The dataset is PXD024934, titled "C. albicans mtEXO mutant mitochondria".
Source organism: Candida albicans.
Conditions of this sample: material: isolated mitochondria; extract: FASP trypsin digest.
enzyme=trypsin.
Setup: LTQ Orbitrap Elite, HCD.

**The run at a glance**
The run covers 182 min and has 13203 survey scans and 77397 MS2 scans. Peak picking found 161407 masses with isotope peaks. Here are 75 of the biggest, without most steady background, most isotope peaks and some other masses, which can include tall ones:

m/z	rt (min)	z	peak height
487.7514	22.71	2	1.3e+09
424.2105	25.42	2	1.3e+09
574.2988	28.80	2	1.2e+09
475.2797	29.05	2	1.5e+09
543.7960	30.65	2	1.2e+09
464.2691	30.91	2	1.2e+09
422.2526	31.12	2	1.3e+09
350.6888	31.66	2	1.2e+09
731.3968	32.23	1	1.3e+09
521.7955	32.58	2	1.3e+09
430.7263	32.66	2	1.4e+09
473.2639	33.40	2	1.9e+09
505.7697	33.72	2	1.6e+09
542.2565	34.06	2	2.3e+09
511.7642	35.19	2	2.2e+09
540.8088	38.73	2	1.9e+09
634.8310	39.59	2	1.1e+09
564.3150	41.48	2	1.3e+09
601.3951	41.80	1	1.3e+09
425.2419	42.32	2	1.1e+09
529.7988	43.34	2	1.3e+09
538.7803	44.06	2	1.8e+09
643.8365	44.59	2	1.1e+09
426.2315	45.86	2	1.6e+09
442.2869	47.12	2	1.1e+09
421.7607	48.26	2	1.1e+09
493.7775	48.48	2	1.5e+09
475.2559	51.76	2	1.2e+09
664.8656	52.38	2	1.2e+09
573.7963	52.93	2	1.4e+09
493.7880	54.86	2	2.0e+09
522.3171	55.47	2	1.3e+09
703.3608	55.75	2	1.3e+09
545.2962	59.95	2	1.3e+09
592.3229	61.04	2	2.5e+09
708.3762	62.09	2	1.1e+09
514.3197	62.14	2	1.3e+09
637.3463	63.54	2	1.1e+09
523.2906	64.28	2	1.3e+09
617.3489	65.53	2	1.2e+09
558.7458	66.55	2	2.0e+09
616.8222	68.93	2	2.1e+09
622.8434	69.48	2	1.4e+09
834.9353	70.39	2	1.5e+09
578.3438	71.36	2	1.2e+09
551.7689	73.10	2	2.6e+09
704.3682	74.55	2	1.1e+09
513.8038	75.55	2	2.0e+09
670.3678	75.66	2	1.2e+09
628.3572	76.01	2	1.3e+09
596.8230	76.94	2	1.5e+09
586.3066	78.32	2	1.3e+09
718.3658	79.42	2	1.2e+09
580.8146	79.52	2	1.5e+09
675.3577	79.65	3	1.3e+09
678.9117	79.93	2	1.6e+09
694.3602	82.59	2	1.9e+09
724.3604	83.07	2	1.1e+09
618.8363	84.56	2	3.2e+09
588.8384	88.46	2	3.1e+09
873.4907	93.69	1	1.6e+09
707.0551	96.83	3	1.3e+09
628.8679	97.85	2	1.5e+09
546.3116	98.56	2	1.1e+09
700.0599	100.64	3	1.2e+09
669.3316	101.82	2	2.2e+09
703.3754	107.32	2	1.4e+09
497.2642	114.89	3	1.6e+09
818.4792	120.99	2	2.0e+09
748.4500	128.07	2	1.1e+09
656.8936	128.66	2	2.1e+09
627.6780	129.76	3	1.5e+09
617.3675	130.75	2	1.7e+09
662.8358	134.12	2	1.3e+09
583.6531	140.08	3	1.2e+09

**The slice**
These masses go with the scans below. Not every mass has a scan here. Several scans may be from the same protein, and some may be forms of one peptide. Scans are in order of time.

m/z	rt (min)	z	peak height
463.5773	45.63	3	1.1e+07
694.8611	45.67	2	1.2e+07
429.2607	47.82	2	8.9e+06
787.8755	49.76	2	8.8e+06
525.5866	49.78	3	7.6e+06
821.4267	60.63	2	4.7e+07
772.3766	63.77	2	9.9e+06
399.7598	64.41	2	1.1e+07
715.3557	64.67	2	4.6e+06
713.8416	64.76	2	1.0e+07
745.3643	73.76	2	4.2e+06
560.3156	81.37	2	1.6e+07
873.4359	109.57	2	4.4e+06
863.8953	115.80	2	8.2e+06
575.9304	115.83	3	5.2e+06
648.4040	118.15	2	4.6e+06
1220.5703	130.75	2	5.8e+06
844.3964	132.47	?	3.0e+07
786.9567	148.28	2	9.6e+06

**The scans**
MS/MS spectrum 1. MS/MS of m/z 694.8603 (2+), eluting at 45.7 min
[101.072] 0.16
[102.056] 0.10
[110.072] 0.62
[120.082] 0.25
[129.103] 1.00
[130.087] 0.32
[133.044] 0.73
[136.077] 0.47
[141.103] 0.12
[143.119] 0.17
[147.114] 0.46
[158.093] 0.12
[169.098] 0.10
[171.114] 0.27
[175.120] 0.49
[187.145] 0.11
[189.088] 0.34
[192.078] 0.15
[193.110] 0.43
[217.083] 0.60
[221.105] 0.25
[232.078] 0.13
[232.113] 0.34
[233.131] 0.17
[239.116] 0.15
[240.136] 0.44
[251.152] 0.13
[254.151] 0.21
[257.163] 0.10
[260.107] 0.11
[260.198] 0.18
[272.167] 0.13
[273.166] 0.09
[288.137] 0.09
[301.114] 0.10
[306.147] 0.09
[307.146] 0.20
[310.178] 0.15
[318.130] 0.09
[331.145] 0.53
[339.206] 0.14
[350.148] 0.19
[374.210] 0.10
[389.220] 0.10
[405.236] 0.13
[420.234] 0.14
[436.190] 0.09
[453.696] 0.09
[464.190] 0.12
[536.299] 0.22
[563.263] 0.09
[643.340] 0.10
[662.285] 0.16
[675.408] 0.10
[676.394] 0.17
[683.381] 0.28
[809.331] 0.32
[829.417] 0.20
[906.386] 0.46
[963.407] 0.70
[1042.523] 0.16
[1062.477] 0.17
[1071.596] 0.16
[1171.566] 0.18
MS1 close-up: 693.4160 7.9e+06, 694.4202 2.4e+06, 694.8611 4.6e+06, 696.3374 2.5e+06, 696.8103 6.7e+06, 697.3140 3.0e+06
Leading candidate: SETPYKPIYYK
How sure: 0.99
Protein: Vacuolar protein sorting-associated protein (VPS13, A0A1D8PMH5)
Fragment annotation:
147.114: y1
310.178: y2
683.381: y5
1071.596: y8
536.299: y8^2
217.083: b2
318.130: b3
129.103: y1-18
130.087: y1-17
189.088: a2
374.210: internal PIY
389.220: internal PYK
102.056: imm E
136.077: imm Y

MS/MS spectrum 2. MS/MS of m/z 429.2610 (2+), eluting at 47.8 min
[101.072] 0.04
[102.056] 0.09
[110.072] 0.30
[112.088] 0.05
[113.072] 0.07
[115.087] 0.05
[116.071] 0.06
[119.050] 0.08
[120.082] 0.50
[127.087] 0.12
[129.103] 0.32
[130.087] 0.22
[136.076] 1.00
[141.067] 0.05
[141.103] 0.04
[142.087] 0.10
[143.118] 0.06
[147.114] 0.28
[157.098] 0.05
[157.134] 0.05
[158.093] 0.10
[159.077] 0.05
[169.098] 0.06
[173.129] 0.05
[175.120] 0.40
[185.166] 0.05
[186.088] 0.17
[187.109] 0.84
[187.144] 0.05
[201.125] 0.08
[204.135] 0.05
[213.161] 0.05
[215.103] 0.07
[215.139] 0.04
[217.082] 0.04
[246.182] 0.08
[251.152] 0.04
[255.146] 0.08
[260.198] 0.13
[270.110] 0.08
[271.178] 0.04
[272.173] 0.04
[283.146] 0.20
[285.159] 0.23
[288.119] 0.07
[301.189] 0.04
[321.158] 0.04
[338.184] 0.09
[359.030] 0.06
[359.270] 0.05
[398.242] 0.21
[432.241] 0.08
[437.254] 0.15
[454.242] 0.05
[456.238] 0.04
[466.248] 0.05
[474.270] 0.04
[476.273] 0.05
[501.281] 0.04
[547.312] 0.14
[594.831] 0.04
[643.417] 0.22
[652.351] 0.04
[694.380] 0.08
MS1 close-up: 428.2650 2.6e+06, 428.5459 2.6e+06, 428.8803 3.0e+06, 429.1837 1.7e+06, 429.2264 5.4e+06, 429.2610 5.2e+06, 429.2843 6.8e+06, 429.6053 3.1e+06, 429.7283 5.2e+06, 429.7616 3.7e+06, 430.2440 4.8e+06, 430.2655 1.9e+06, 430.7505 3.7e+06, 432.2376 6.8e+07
Leading candidate: DVGQVLVK
How sure: 0.55
Protein: Vacuolar protein sorting-associated protein (VPS13, A0A1D8PMH5), if the peptide is right
Fragment annotation:
147.114: y1
246.182: y2
359.270: y3
643.417: y6
215.103: b2
129.103: y1-18
130.087: y1-17
694.380: b7-17
187.109: a2
285.159: internal VGQ
398.242: internal GQVL
101.072: imm Q

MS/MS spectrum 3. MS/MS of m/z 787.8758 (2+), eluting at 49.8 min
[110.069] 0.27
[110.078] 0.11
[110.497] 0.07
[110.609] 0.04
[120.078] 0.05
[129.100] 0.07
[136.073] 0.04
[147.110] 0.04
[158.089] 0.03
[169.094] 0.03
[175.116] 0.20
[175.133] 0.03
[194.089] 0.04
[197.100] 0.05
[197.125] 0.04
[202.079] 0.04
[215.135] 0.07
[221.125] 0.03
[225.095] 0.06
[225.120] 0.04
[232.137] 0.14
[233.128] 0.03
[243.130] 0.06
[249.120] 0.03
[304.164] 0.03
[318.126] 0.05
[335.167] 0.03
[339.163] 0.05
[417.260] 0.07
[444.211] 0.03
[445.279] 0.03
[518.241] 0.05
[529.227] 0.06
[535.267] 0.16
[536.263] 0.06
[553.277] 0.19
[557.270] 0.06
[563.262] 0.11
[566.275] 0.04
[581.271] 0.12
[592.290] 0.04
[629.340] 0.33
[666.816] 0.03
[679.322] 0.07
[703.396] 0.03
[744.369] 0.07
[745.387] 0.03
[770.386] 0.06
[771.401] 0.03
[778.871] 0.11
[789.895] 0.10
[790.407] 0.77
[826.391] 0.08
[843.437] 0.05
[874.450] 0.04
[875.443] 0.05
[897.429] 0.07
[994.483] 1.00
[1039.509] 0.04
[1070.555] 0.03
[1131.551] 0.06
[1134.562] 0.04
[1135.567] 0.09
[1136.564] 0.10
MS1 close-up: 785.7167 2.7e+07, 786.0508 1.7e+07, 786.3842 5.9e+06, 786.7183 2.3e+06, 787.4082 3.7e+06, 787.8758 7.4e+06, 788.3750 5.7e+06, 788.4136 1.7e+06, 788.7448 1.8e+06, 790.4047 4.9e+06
Leading candidate: ELNSHPAFSGSIC(cam)R
How sure: 0.99
Protein: Vacuolar protein sorting-associated protein (VPS13, A0A1D8PMH5)
Fragment annotation:
535.267: y4
592.290: y5
679.322: y6
826.391: y7
897.429: y8
994.483: y9
1131.551: y10
566.275: y10^2
666.816: y12^2
444.211: b4
581.271: b5
318.126: y2-17
518.241: y4-17
557.270: y10-18^2
563.262: b5-18
553.277: a5
778.871: p-18^2

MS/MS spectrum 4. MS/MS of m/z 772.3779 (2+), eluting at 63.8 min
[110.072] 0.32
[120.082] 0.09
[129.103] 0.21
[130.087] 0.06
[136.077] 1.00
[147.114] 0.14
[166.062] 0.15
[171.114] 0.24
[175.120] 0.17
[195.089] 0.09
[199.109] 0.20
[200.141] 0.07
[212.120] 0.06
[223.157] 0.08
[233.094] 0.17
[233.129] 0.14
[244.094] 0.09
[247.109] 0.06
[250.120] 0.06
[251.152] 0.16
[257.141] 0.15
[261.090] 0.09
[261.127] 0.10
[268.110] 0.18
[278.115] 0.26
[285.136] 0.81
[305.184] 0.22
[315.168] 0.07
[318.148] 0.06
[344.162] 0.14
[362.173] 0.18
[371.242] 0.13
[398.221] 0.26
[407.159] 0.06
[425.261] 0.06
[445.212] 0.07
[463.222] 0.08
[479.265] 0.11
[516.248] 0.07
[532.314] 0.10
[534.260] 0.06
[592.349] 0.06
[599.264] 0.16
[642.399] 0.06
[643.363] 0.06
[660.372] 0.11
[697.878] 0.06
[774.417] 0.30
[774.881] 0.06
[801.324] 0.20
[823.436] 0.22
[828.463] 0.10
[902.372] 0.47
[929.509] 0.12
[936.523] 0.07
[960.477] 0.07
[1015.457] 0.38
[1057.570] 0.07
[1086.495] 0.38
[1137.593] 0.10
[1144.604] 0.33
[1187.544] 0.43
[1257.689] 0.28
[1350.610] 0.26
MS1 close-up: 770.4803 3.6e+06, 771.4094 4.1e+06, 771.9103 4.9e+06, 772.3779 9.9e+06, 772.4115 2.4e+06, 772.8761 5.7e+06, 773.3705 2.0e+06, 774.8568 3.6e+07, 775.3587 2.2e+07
Leading candidate: YNESNLYQNISAK
How sure: 0.99
Protein: Vacuolar protein sorting-associated protein (VPS13, A0A1D8PMH5)
Fragment annotation:
147.114: y1
305.184: y3
532.314: y5
660.372: y6
823.436: y7
936.523: y8
1137.593: y10
278.115: b2
407.159: b3
129.103: y1-18
130.087: y1-17
200.141: y2-18
261.090: b2-17
250.120: a2
315.168: internal SNL
136.077: imm Y
Probable second peptide in the scan: FHLSQTGEASIPVR (2+), giving y1 175.120, b2 285.136, y3 371.242, b3 398.221, y6 642.399, y8 828.463, y9 929.509, y10 1057.570, y11 1144.604, y12 1257.689

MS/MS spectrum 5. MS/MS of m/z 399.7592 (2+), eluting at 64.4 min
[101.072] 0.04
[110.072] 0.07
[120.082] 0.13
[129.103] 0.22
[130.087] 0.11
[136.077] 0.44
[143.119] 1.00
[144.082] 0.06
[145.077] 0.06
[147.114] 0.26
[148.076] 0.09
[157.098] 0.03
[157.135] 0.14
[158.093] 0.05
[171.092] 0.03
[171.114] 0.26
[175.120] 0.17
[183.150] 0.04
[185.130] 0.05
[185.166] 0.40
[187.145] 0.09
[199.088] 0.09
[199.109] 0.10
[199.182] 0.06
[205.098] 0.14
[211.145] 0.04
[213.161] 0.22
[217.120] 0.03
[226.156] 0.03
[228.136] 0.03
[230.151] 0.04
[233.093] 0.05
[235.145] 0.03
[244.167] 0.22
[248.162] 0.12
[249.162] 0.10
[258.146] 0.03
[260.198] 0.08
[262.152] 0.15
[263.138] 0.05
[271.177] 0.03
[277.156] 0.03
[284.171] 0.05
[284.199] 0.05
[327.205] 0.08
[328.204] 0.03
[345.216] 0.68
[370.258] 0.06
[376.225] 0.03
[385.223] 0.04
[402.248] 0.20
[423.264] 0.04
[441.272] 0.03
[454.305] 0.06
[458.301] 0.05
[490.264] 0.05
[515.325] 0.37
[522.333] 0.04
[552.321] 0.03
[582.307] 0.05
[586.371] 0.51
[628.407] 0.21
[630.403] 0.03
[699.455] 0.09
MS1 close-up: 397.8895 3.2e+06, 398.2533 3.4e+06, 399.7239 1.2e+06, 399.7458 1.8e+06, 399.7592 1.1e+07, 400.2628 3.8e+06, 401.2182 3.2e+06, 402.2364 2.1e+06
Leading candidate: GIIGLPTK
How sure: 0.99
Protein: Vacuolar protein sorting-associated protein (VPS13, A0A1D8PMH5)
Fragment annotation:
147.114: y1
248.162: y2
345.216: y3
458.301: y4
515.325: y5
628.407: y6
171.114: b2
284.199: b3
454.305: b5
129.103: y1-18
130.087: y1-17
230.151: y2-18
327.205: y3-18
441.272: y4-17
249.162: y5-18^2
143.119: a2
183.150: internal LP-28
199.109: internal PT
211.145: internal LP

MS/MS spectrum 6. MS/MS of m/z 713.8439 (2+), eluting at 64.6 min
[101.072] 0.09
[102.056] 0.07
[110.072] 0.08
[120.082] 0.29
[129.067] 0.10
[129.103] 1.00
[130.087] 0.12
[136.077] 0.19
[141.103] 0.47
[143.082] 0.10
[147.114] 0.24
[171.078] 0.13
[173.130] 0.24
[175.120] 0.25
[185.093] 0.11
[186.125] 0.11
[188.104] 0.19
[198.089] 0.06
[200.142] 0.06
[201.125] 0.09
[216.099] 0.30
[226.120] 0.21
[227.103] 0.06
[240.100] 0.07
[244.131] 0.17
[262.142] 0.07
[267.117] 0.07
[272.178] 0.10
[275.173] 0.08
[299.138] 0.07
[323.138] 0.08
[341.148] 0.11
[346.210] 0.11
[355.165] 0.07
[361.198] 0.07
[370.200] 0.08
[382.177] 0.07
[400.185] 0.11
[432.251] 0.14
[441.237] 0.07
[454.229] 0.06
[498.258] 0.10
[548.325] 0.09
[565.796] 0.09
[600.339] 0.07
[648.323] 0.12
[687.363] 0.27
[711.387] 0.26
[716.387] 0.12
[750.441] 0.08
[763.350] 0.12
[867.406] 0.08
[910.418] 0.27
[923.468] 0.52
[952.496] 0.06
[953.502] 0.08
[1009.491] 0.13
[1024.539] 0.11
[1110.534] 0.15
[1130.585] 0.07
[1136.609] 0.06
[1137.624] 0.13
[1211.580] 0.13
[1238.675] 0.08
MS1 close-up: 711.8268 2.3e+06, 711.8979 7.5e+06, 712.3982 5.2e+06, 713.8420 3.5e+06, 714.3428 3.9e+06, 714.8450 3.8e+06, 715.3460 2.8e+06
Leading candidate: NTTTVFDSEGLDK
How sure: 0.99
Protein: Vacuolar protein sorting-associated protein (VPS13, A0A1D8PMH5)
Fragment annotation:
147.114: y1
262.142: y2
432.251: y4
648.323: y6
763.350: y7
382.177: y7^2
910.418: y8
1009.491: y9
1110.534: y10
1211.580: y11
216.099: b2
129.103: y1-18
130.087: y1-17
244.131: y2-18
198.089: b2-18
299.138: b3-18
400.185: b4-18
188.104: a2
102.056: imm E
120.082: imm F

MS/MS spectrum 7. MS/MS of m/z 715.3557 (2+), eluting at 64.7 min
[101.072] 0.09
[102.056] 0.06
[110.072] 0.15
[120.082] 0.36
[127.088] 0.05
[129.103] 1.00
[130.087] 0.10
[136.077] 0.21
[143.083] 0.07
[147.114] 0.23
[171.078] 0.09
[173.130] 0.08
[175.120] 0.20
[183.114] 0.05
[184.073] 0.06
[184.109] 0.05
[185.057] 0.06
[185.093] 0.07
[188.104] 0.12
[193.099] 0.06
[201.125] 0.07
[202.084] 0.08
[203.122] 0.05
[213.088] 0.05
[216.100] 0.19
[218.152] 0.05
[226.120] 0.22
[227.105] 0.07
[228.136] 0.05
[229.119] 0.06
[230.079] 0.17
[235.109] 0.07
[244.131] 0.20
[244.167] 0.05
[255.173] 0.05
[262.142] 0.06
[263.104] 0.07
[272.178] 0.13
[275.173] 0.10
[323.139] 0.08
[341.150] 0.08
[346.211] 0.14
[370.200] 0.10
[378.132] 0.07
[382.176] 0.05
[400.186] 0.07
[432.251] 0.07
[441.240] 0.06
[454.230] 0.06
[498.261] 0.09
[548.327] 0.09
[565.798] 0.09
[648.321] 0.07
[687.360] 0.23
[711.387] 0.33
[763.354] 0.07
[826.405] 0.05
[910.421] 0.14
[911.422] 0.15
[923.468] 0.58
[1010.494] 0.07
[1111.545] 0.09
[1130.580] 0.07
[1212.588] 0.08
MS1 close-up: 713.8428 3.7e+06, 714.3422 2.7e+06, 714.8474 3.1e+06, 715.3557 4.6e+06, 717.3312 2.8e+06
Leading candidate: NTTTVFDSEGLDK at M+3
How sure: 0.90
Protein: Vacuolar protein sorting-associated protein (VPS13, A0A1D8PMH5)
Fragment annotation:
147.114: y1
262.142: y2
432.251: y4
648.321: y6
763.354: y7
382.176: y7^2
910.421: y8
216.100: b2
129.103: y1-18
130.087: y1-17
244.131: y2-18
400.186: b4-18
188.104: a2
102.056: imm E
120.082: imm F
911.422: y8 isotope

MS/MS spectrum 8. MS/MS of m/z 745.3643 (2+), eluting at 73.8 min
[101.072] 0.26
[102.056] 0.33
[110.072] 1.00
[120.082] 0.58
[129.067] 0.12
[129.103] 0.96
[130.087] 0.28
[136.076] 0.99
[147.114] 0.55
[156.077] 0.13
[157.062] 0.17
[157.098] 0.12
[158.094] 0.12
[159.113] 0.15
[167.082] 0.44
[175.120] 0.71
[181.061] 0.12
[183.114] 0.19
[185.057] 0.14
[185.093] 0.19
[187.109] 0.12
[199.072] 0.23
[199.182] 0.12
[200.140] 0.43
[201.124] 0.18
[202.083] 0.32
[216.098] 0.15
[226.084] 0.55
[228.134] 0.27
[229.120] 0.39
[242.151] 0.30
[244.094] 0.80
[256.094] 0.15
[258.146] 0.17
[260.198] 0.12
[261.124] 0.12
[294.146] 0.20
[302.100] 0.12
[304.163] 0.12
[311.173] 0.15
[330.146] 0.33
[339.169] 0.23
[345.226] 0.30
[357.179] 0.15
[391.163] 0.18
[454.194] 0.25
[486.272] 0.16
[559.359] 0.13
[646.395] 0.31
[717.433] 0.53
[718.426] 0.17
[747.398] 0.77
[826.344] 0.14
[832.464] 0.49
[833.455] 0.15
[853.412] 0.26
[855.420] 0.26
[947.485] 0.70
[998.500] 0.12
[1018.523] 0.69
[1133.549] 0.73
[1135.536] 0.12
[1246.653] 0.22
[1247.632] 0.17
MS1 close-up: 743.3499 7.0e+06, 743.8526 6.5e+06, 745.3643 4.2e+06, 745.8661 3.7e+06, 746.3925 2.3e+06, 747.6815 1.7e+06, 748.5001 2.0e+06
Leading candidate: ENLDADDASTLGIR
How sure: 0.99
Protein: Vacuolar protein sorting-associated protein (VPS13, A0A1D8PMH5)
Fragment annotation:
175.120: y1
345.226: y3
559.359: y5
646.395: y6
717.433: y7
832.464: y8
947.485: y9
1018.523: y10
1133.549: y11
244.094: b2
357.179: b3
158.094: y1-17
226.084: b2-18
339.169: b3-18
454.194: b4-18
102.056: a1
216.098: a2
302.100: internal DAD

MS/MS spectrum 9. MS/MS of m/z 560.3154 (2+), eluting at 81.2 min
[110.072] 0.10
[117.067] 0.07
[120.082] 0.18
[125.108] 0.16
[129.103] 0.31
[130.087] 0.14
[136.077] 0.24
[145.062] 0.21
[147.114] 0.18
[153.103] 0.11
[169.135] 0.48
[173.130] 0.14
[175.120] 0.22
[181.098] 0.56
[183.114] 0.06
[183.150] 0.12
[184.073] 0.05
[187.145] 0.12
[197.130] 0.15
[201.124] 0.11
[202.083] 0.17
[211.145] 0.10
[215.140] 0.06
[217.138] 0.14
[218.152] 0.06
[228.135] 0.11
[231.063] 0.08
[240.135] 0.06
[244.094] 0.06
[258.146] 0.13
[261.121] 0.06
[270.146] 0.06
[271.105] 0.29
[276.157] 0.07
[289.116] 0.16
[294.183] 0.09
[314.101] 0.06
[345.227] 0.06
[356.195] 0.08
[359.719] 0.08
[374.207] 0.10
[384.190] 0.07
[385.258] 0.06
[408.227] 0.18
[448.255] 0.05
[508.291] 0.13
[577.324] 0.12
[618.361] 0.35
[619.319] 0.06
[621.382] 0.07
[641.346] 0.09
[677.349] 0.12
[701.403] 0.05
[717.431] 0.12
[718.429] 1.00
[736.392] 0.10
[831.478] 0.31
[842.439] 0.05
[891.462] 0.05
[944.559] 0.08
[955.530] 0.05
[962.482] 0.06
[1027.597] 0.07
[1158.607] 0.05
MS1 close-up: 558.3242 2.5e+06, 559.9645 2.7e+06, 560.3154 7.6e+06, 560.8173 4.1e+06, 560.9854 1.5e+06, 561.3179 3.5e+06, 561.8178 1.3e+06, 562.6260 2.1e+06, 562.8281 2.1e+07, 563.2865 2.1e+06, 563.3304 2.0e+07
Leading candidate: SGGSLPLYGLR
How sure: 0.99
Protein: Vacuolar protein sorting-associated protein (VPS13, A0A1D8PMH5)
Fragment annotation:
175.120: y1
345.227: y3
508.291: y4
621.382: y5
718.429: y6
359.719: y6^2
145.062: b2
202.083: b3
289.116: b4
701.403: y6-17
184.073: b3-18
271.105: b4-18
384.190: b5-18
117.067: a2
261.121: a4
240.135: internal GSL-18
258.146: internal GSL
374.207: internal PLY
136.077: imm Y

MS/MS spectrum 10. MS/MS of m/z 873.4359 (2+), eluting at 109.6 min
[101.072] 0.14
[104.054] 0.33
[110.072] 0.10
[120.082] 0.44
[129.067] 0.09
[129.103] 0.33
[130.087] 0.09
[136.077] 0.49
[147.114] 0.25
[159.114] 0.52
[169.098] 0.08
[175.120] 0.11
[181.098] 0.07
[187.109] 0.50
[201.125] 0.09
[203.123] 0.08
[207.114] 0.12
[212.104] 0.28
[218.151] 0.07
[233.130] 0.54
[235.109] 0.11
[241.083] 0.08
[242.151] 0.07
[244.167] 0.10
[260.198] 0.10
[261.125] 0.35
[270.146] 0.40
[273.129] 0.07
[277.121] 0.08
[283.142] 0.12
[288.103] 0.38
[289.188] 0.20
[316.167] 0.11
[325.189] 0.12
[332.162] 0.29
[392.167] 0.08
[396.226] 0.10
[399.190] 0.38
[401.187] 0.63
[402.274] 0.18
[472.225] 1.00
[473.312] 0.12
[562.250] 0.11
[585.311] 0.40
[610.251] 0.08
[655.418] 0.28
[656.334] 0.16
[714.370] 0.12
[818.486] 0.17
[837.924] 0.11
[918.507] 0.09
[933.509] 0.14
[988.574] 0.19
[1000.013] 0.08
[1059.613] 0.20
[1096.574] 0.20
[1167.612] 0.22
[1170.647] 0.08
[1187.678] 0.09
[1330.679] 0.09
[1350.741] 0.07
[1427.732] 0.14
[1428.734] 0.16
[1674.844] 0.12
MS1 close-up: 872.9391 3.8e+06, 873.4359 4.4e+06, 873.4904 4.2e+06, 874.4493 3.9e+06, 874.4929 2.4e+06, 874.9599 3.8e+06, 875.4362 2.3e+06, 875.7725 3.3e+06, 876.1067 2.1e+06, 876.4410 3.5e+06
Leading candidate: SVMPYAYDYPNAIIK at M+1
How sure: 0.99
Protein: Vacuolar protein sorting-associated protein (VPS13, A0A1D8PMH5)
Fragment annotation:
147.114: y1
260.198: y2
655.418: y6
818.486: y7
933.509: y8
1096.574: y9
1167.612: y10
1330.679: y11
1427.732: y12
714.370: y12^2
187.109: b2
129.103: y1-18
130.087: y1-17
169.098: b2-18
159.114: a2
283.142: internal PNA
332.162: internal PYA
392.167: internal MPY
396.226: internal PNAI
610.251: internal PYAYD
104.054: imm M
136.077: imm Y
1428.734: y12 isotope

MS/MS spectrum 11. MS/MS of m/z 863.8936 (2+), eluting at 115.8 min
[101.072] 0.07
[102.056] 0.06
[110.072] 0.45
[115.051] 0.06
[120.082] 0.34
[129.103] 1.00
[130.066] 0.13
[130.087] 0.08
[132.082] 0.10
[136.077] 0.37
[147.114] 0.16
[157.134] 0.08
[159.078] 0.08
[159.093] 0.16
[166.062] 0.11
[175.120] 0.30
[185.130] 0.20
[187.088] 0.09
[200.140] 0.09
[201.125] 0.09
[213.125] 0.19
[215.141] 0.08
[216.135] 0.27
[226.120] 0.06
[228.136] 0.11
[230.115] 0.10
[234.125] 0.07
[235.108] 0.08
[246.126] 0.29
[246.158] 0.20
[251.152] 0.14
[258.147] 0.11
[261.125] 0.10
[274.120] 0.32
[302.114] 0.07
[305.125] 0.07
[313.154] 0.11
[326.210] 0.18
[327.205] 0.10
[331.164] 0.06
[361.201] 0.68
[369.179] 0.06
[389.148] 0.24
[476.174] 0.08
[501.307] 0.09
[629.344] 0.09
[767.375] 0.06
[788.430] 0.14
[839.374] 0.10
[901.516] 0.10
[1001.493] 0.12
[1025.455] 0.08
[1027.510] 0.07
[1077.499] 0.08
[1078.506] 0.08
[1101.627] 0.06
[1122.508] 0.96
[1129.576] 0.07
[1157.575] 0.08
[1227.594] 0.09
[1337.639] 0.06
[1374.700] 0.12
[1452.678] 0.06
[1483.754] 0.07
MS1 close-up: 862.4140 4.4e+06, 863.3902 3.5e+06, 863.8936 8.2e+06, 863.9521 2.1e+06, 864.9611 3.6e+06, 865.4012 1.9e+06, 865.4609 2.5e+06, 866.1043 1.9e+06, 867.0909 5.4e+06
Leading candidate: SWDSKPWSFEDWR at M+1
How sure: 0.99
Protein: Vacuolar protein sorting-associated protein (VPS13, A0A1D8PMH5)
Fragment annotation:
175.120: y1
361.201: y2
839.374: y6
1025.455: y7
1122.508: y8
1337.639: y10
274.120: b2
389.148: b3
246.126: a2
313.154: internal DSK-18
331.164: internal DSK
102.056: imm E
120.082: imm F
159.093: imm W

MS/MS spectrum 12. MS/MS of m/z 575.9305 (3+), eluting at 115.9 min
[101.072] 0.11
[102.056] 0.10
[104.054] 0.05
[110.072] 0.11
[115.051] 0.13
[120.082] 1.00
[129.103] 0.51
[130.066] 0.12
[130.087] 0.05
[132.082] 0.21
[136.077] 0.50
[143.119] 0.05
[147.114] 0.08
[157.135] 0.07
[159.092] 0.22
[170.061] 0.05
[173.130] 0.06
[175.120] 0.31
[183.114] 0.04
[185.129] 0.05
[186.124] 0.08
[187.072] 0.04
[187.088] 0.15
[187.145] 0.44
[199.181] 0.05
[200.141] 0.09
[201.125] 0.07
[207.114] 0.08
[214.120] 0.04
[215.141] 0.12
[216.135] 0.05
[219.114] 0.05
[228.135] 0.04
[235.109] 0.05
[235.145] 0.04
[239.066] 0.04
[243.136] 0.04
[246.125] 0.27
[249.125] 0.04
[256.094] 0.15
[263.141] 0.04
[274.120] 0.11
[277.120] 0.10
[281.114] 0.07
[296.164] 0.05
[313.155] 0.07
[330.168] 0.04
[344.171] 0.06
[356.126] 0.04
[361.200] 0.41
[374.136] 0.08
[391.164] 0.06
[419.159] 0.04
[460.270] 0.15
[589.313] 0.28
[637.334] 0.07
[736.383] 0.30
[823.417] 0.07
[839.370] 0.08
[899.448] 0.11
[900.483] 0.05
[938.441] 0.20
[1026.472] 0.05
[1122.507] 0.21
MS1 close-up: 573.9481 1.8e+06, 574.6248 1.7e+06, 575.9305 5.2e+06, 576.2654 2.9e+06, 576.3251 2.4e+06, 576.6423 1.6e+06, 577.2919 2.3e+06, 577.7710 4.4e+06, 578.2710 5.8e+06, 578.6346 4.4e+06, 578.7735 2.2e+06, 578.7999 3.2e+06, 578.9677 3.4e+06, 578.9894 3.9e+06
Leading candidate: SWDSKPWSFEDWR
How sure: 0.90
Protein: Vacuolar protein sorting-associated protein (VPS13, A0A1D8PMH5)
Fragment annotation:
175.120: y1
361.200: y2
839.370: y6
1122.507: y8
274.120: b2
344.171: y2-17
246.125: a2
102.056: imm E
120.082: imm F
159.092: imm W

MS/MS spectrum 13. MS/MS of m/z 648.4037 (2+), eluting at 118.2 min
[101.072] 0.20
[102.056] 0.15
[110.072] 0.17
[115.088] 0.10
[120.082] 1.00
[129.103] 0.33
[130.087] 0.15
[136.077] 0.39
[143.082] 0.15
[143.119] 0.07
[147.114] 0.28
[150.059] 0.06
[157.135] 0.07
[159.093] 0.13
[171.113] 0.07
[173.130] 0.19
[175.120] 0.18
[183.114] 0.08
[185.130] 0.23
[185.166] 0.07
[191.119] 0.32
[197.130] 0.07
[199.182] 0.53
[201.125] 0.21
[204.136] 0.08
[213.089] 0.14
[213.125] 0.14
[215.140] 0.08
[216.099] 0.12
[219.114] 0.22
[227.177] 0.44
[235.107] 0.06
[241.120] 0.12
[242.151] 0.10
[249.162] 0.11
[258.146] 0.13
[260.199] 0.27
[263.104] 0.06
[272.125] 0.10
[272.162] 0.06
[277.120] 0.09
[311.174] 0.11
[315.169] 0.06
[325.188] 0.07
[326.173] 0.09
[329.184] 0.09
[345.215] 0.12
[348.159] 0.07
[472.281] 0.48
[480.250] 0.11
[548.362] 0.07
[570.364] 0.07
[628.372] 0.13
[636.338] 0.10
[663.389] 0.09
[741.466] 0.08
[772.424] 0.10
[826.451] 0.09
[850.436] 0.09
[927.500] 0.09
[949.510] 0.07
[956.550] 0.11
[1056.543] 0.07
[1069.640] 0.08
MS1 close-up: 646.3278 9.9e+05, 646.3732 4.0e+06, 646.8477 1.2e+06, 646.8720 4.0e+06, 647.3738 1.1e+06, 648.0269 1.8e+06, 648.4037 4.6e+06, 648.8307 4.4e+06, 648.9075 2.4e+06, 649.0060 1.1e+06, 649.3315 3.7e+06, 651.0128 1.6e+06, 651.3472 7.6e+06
Leading candidate: ILLSQLGVPDIK
How sure: 0.99
Protein: Dynein heavy chain, cytoplasmic (DYN1, A0A1D8PK53)
Fragment annotation:
147.114: y1
260.199: y2
472.281: y4
628.372: y6
956.550: y9
1069.640: y10
227.177: b2
129.103: y1-18
130.087: y1-17
199.182: a2
311.174: internal LSQ-18
326.173: internal PDI
329.184: internal LSQ
101.072: imm Q
Probable second peptide in the scan: AFEVDVGVFEGK (2+), giving y2 204.136, b2 219.114, b3 348.159, y4 480.250, y6 636.338, y8 850.436, y9 949.510

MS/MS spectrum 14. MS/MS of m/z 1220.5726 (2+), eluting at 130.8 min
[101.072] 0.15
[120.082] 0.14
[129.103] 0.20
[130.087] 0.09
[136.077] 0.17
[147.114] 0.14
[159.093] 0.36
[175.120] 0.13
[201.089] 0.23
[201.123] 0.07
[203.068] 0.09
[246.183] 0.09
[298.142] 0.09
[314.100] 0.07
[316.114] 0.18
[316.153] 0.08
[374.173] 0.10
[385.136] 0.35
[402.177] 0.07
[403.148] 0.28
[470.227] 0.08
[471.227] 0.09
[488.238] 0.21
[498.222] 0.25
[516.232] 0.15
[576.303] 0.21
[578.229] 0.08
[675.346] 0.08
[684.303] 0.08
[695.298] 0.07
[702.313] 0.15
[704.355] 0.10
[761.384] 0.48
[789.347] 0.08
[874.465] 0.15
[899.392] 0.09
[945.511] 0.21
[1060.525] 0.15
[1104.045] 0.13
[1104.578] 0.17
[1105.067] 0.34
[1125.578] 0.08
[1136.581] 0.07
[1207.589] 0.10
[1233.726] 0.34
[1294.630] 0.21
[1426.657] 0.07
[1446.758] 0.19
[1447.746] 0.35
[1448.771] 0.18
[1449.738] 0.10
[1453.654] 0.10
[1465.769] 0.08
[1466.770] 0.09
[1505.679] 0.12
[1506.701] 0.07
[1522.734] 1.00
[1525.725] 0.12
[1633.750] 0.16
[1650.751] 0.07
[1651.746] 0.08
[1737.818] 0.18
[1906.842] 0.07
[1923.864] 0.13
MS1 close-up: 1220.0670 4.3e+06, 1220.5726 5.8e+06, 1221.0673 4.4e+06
Leading candidate: AEDSIWSQPMSFDALGQSNEVK at M+1
How sure: 0.99
Protein: Vacuolar protein sorting-associated protein (VPS13, A0A1D8PMH5)
Fragment annotation:
147.114: y1
246.183: y2
576.303: y5
704.355: y6
761.384: y7
874.465: y8
945.511: y9
1060.525: y10
1207.589: y11
1294.630: y12
1522.734: y14
1737.818: y16
1923.864: y17
201.089: b2
316.114: b3
403.148: b4
516.232: b5
702.313: b6
789.347: b7
129.103: y1-18
130.087: y1-17
1505.679: y14-17
1633.750: y15-17
1906.842: y17-17
385.136: b4-18
498.222: b5-18
684.303: b6-18
899.392: b8-18
488.238: a5
201.123: internal SI
203.068: internal DS
298.142: internal DSI-18
316.153: internal DSI
402.177: internal WSQ
578.229: internal PMSFD
101.072: imm Q
120.082: imm F
159.093: imm W

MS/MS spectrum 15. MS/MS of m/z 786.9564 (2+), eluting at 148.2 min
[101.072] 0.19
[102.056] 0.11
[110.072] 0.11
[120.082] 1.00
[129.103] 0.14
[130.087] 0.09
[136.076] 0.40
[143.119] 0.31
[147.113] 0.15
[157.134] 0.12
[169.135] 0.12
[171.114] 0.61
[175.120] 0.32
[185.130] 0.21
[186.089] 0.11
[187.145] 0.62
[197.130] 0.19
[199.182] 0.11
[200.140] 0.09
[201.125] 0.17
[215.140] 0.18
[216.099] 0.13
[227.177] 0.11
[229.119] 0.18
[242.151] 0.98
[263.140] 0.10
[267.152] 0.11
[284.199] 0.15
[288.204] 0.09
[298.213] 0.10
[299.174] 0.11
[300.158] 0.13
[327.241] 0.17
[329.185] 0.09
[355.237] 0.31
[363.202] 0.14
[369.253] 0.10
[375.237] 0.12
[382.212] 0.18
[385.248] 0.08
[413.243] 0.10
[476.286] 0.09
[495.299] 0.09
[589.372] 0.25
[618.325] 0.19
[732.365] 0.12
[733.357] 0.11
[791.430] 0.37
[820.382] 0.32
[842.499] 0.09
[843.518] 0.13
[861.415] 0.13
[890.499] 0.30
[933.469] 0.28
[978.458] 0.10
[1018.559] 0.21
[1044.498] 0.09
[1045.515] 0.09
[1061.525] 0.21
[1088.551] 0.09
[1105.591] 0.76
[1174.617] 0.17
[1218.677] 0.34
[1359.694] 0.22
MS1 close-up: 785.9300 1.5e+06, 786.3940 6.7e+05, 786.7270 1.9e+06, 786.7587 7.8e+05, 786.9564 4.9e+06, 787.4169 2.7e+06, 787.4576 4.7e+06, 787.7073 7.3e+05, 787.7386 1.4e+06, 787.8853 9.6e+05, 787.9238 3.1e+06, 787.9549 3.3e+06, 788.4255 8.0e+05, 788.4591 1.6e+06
Leading candidate: AVALLSQVSDLITSR
How sure: 0.99
Protein: Vacuolar protein sorting-associated protein (VPS13, A0A1D8PMH5)
Fragment annotation:
175.120: y1
363.202: y3
476.286: y4
589.372: y5
791.430: y7
890.499: y8
1018.559: y9
1105.591: y10
1218.677: y11
171.114: b2
242.151: b3
355.237: b4
143.119: a2
327.241: a4
284.199: internal VAL
298.213: internal ALL
385.248: internal ALLS
101.072: imm Q
Probable second peptide in the scan: TIGGALQISDNSELR (2+), giving b2 215.140, y2 288.204, b4 329.185, y5 618.325, y7 820.382, y8 933.469, y9 1061.525, y10 1174.617, y13 1359.694

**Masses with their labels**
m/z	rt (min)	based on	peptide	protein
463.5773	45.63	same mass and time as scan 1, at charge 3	SETPYKPIYYK	VPS13
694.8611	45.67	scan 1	SETPYKPIYYK	VPS13
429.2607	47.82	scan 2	DVGQVLVK (uncertain)	VPS13, if the peptide is right
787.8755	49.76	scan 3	ELNSHPAFSGSIC(cam)R	VPS13
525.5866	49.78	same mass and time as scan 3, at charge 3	ELNSHPAFSGSIC(cam)R	VPS13
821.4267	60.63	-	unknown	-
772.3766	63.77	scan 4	YNESNLYQNISAK	VPS13
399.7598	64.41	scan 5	GIIGLPTK	VPS13
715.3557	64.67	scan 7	NTTTVFDSEGLDK at M+3	VPS13
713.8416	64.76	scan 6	NTTTVFDSEGLDK	VPS13
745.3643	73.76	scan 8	ENLDADDASTLGIR	VPS13
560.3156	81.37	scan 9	SGGSLPLYGLR	VPS13
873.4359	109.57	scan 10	SVMPYAYDYPNAIIK at M+1	VPS13
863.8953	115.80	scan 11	SWDSKPWSFEDWR at M+1	VPS13
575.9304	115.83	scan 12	SWDSKPWSFEDWR	VPS13
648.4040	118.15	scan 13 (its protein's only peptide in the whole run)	ILLSQLGVPDIK	DYN1 (rests on one peptide)
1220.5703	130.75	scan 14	AEDSIWSQPMSFDALGQSNEVK at M+1	VPS13
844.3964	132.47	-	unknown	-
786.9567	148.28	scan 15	AVALLSQVSDLITSR	VPS13

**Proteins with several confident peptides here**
- Scans 1, 3, 4, 5, 6, 7, 8, 9, 10, 11, 12, 14 and 15: 11 peptides of Vacuolar protein sorting-associated protein (VPS13, A0A1D8PMH5). These scans cover residues 1797-1811, 1850-1862, 1866-1879, 2211-2232, 2292-2302, 2400-2410, 2415-2429, 2555-2567, 2597-2610, 2915-2922 and 2940-2952 of its 3083 residues. Scan 2 may belong here too.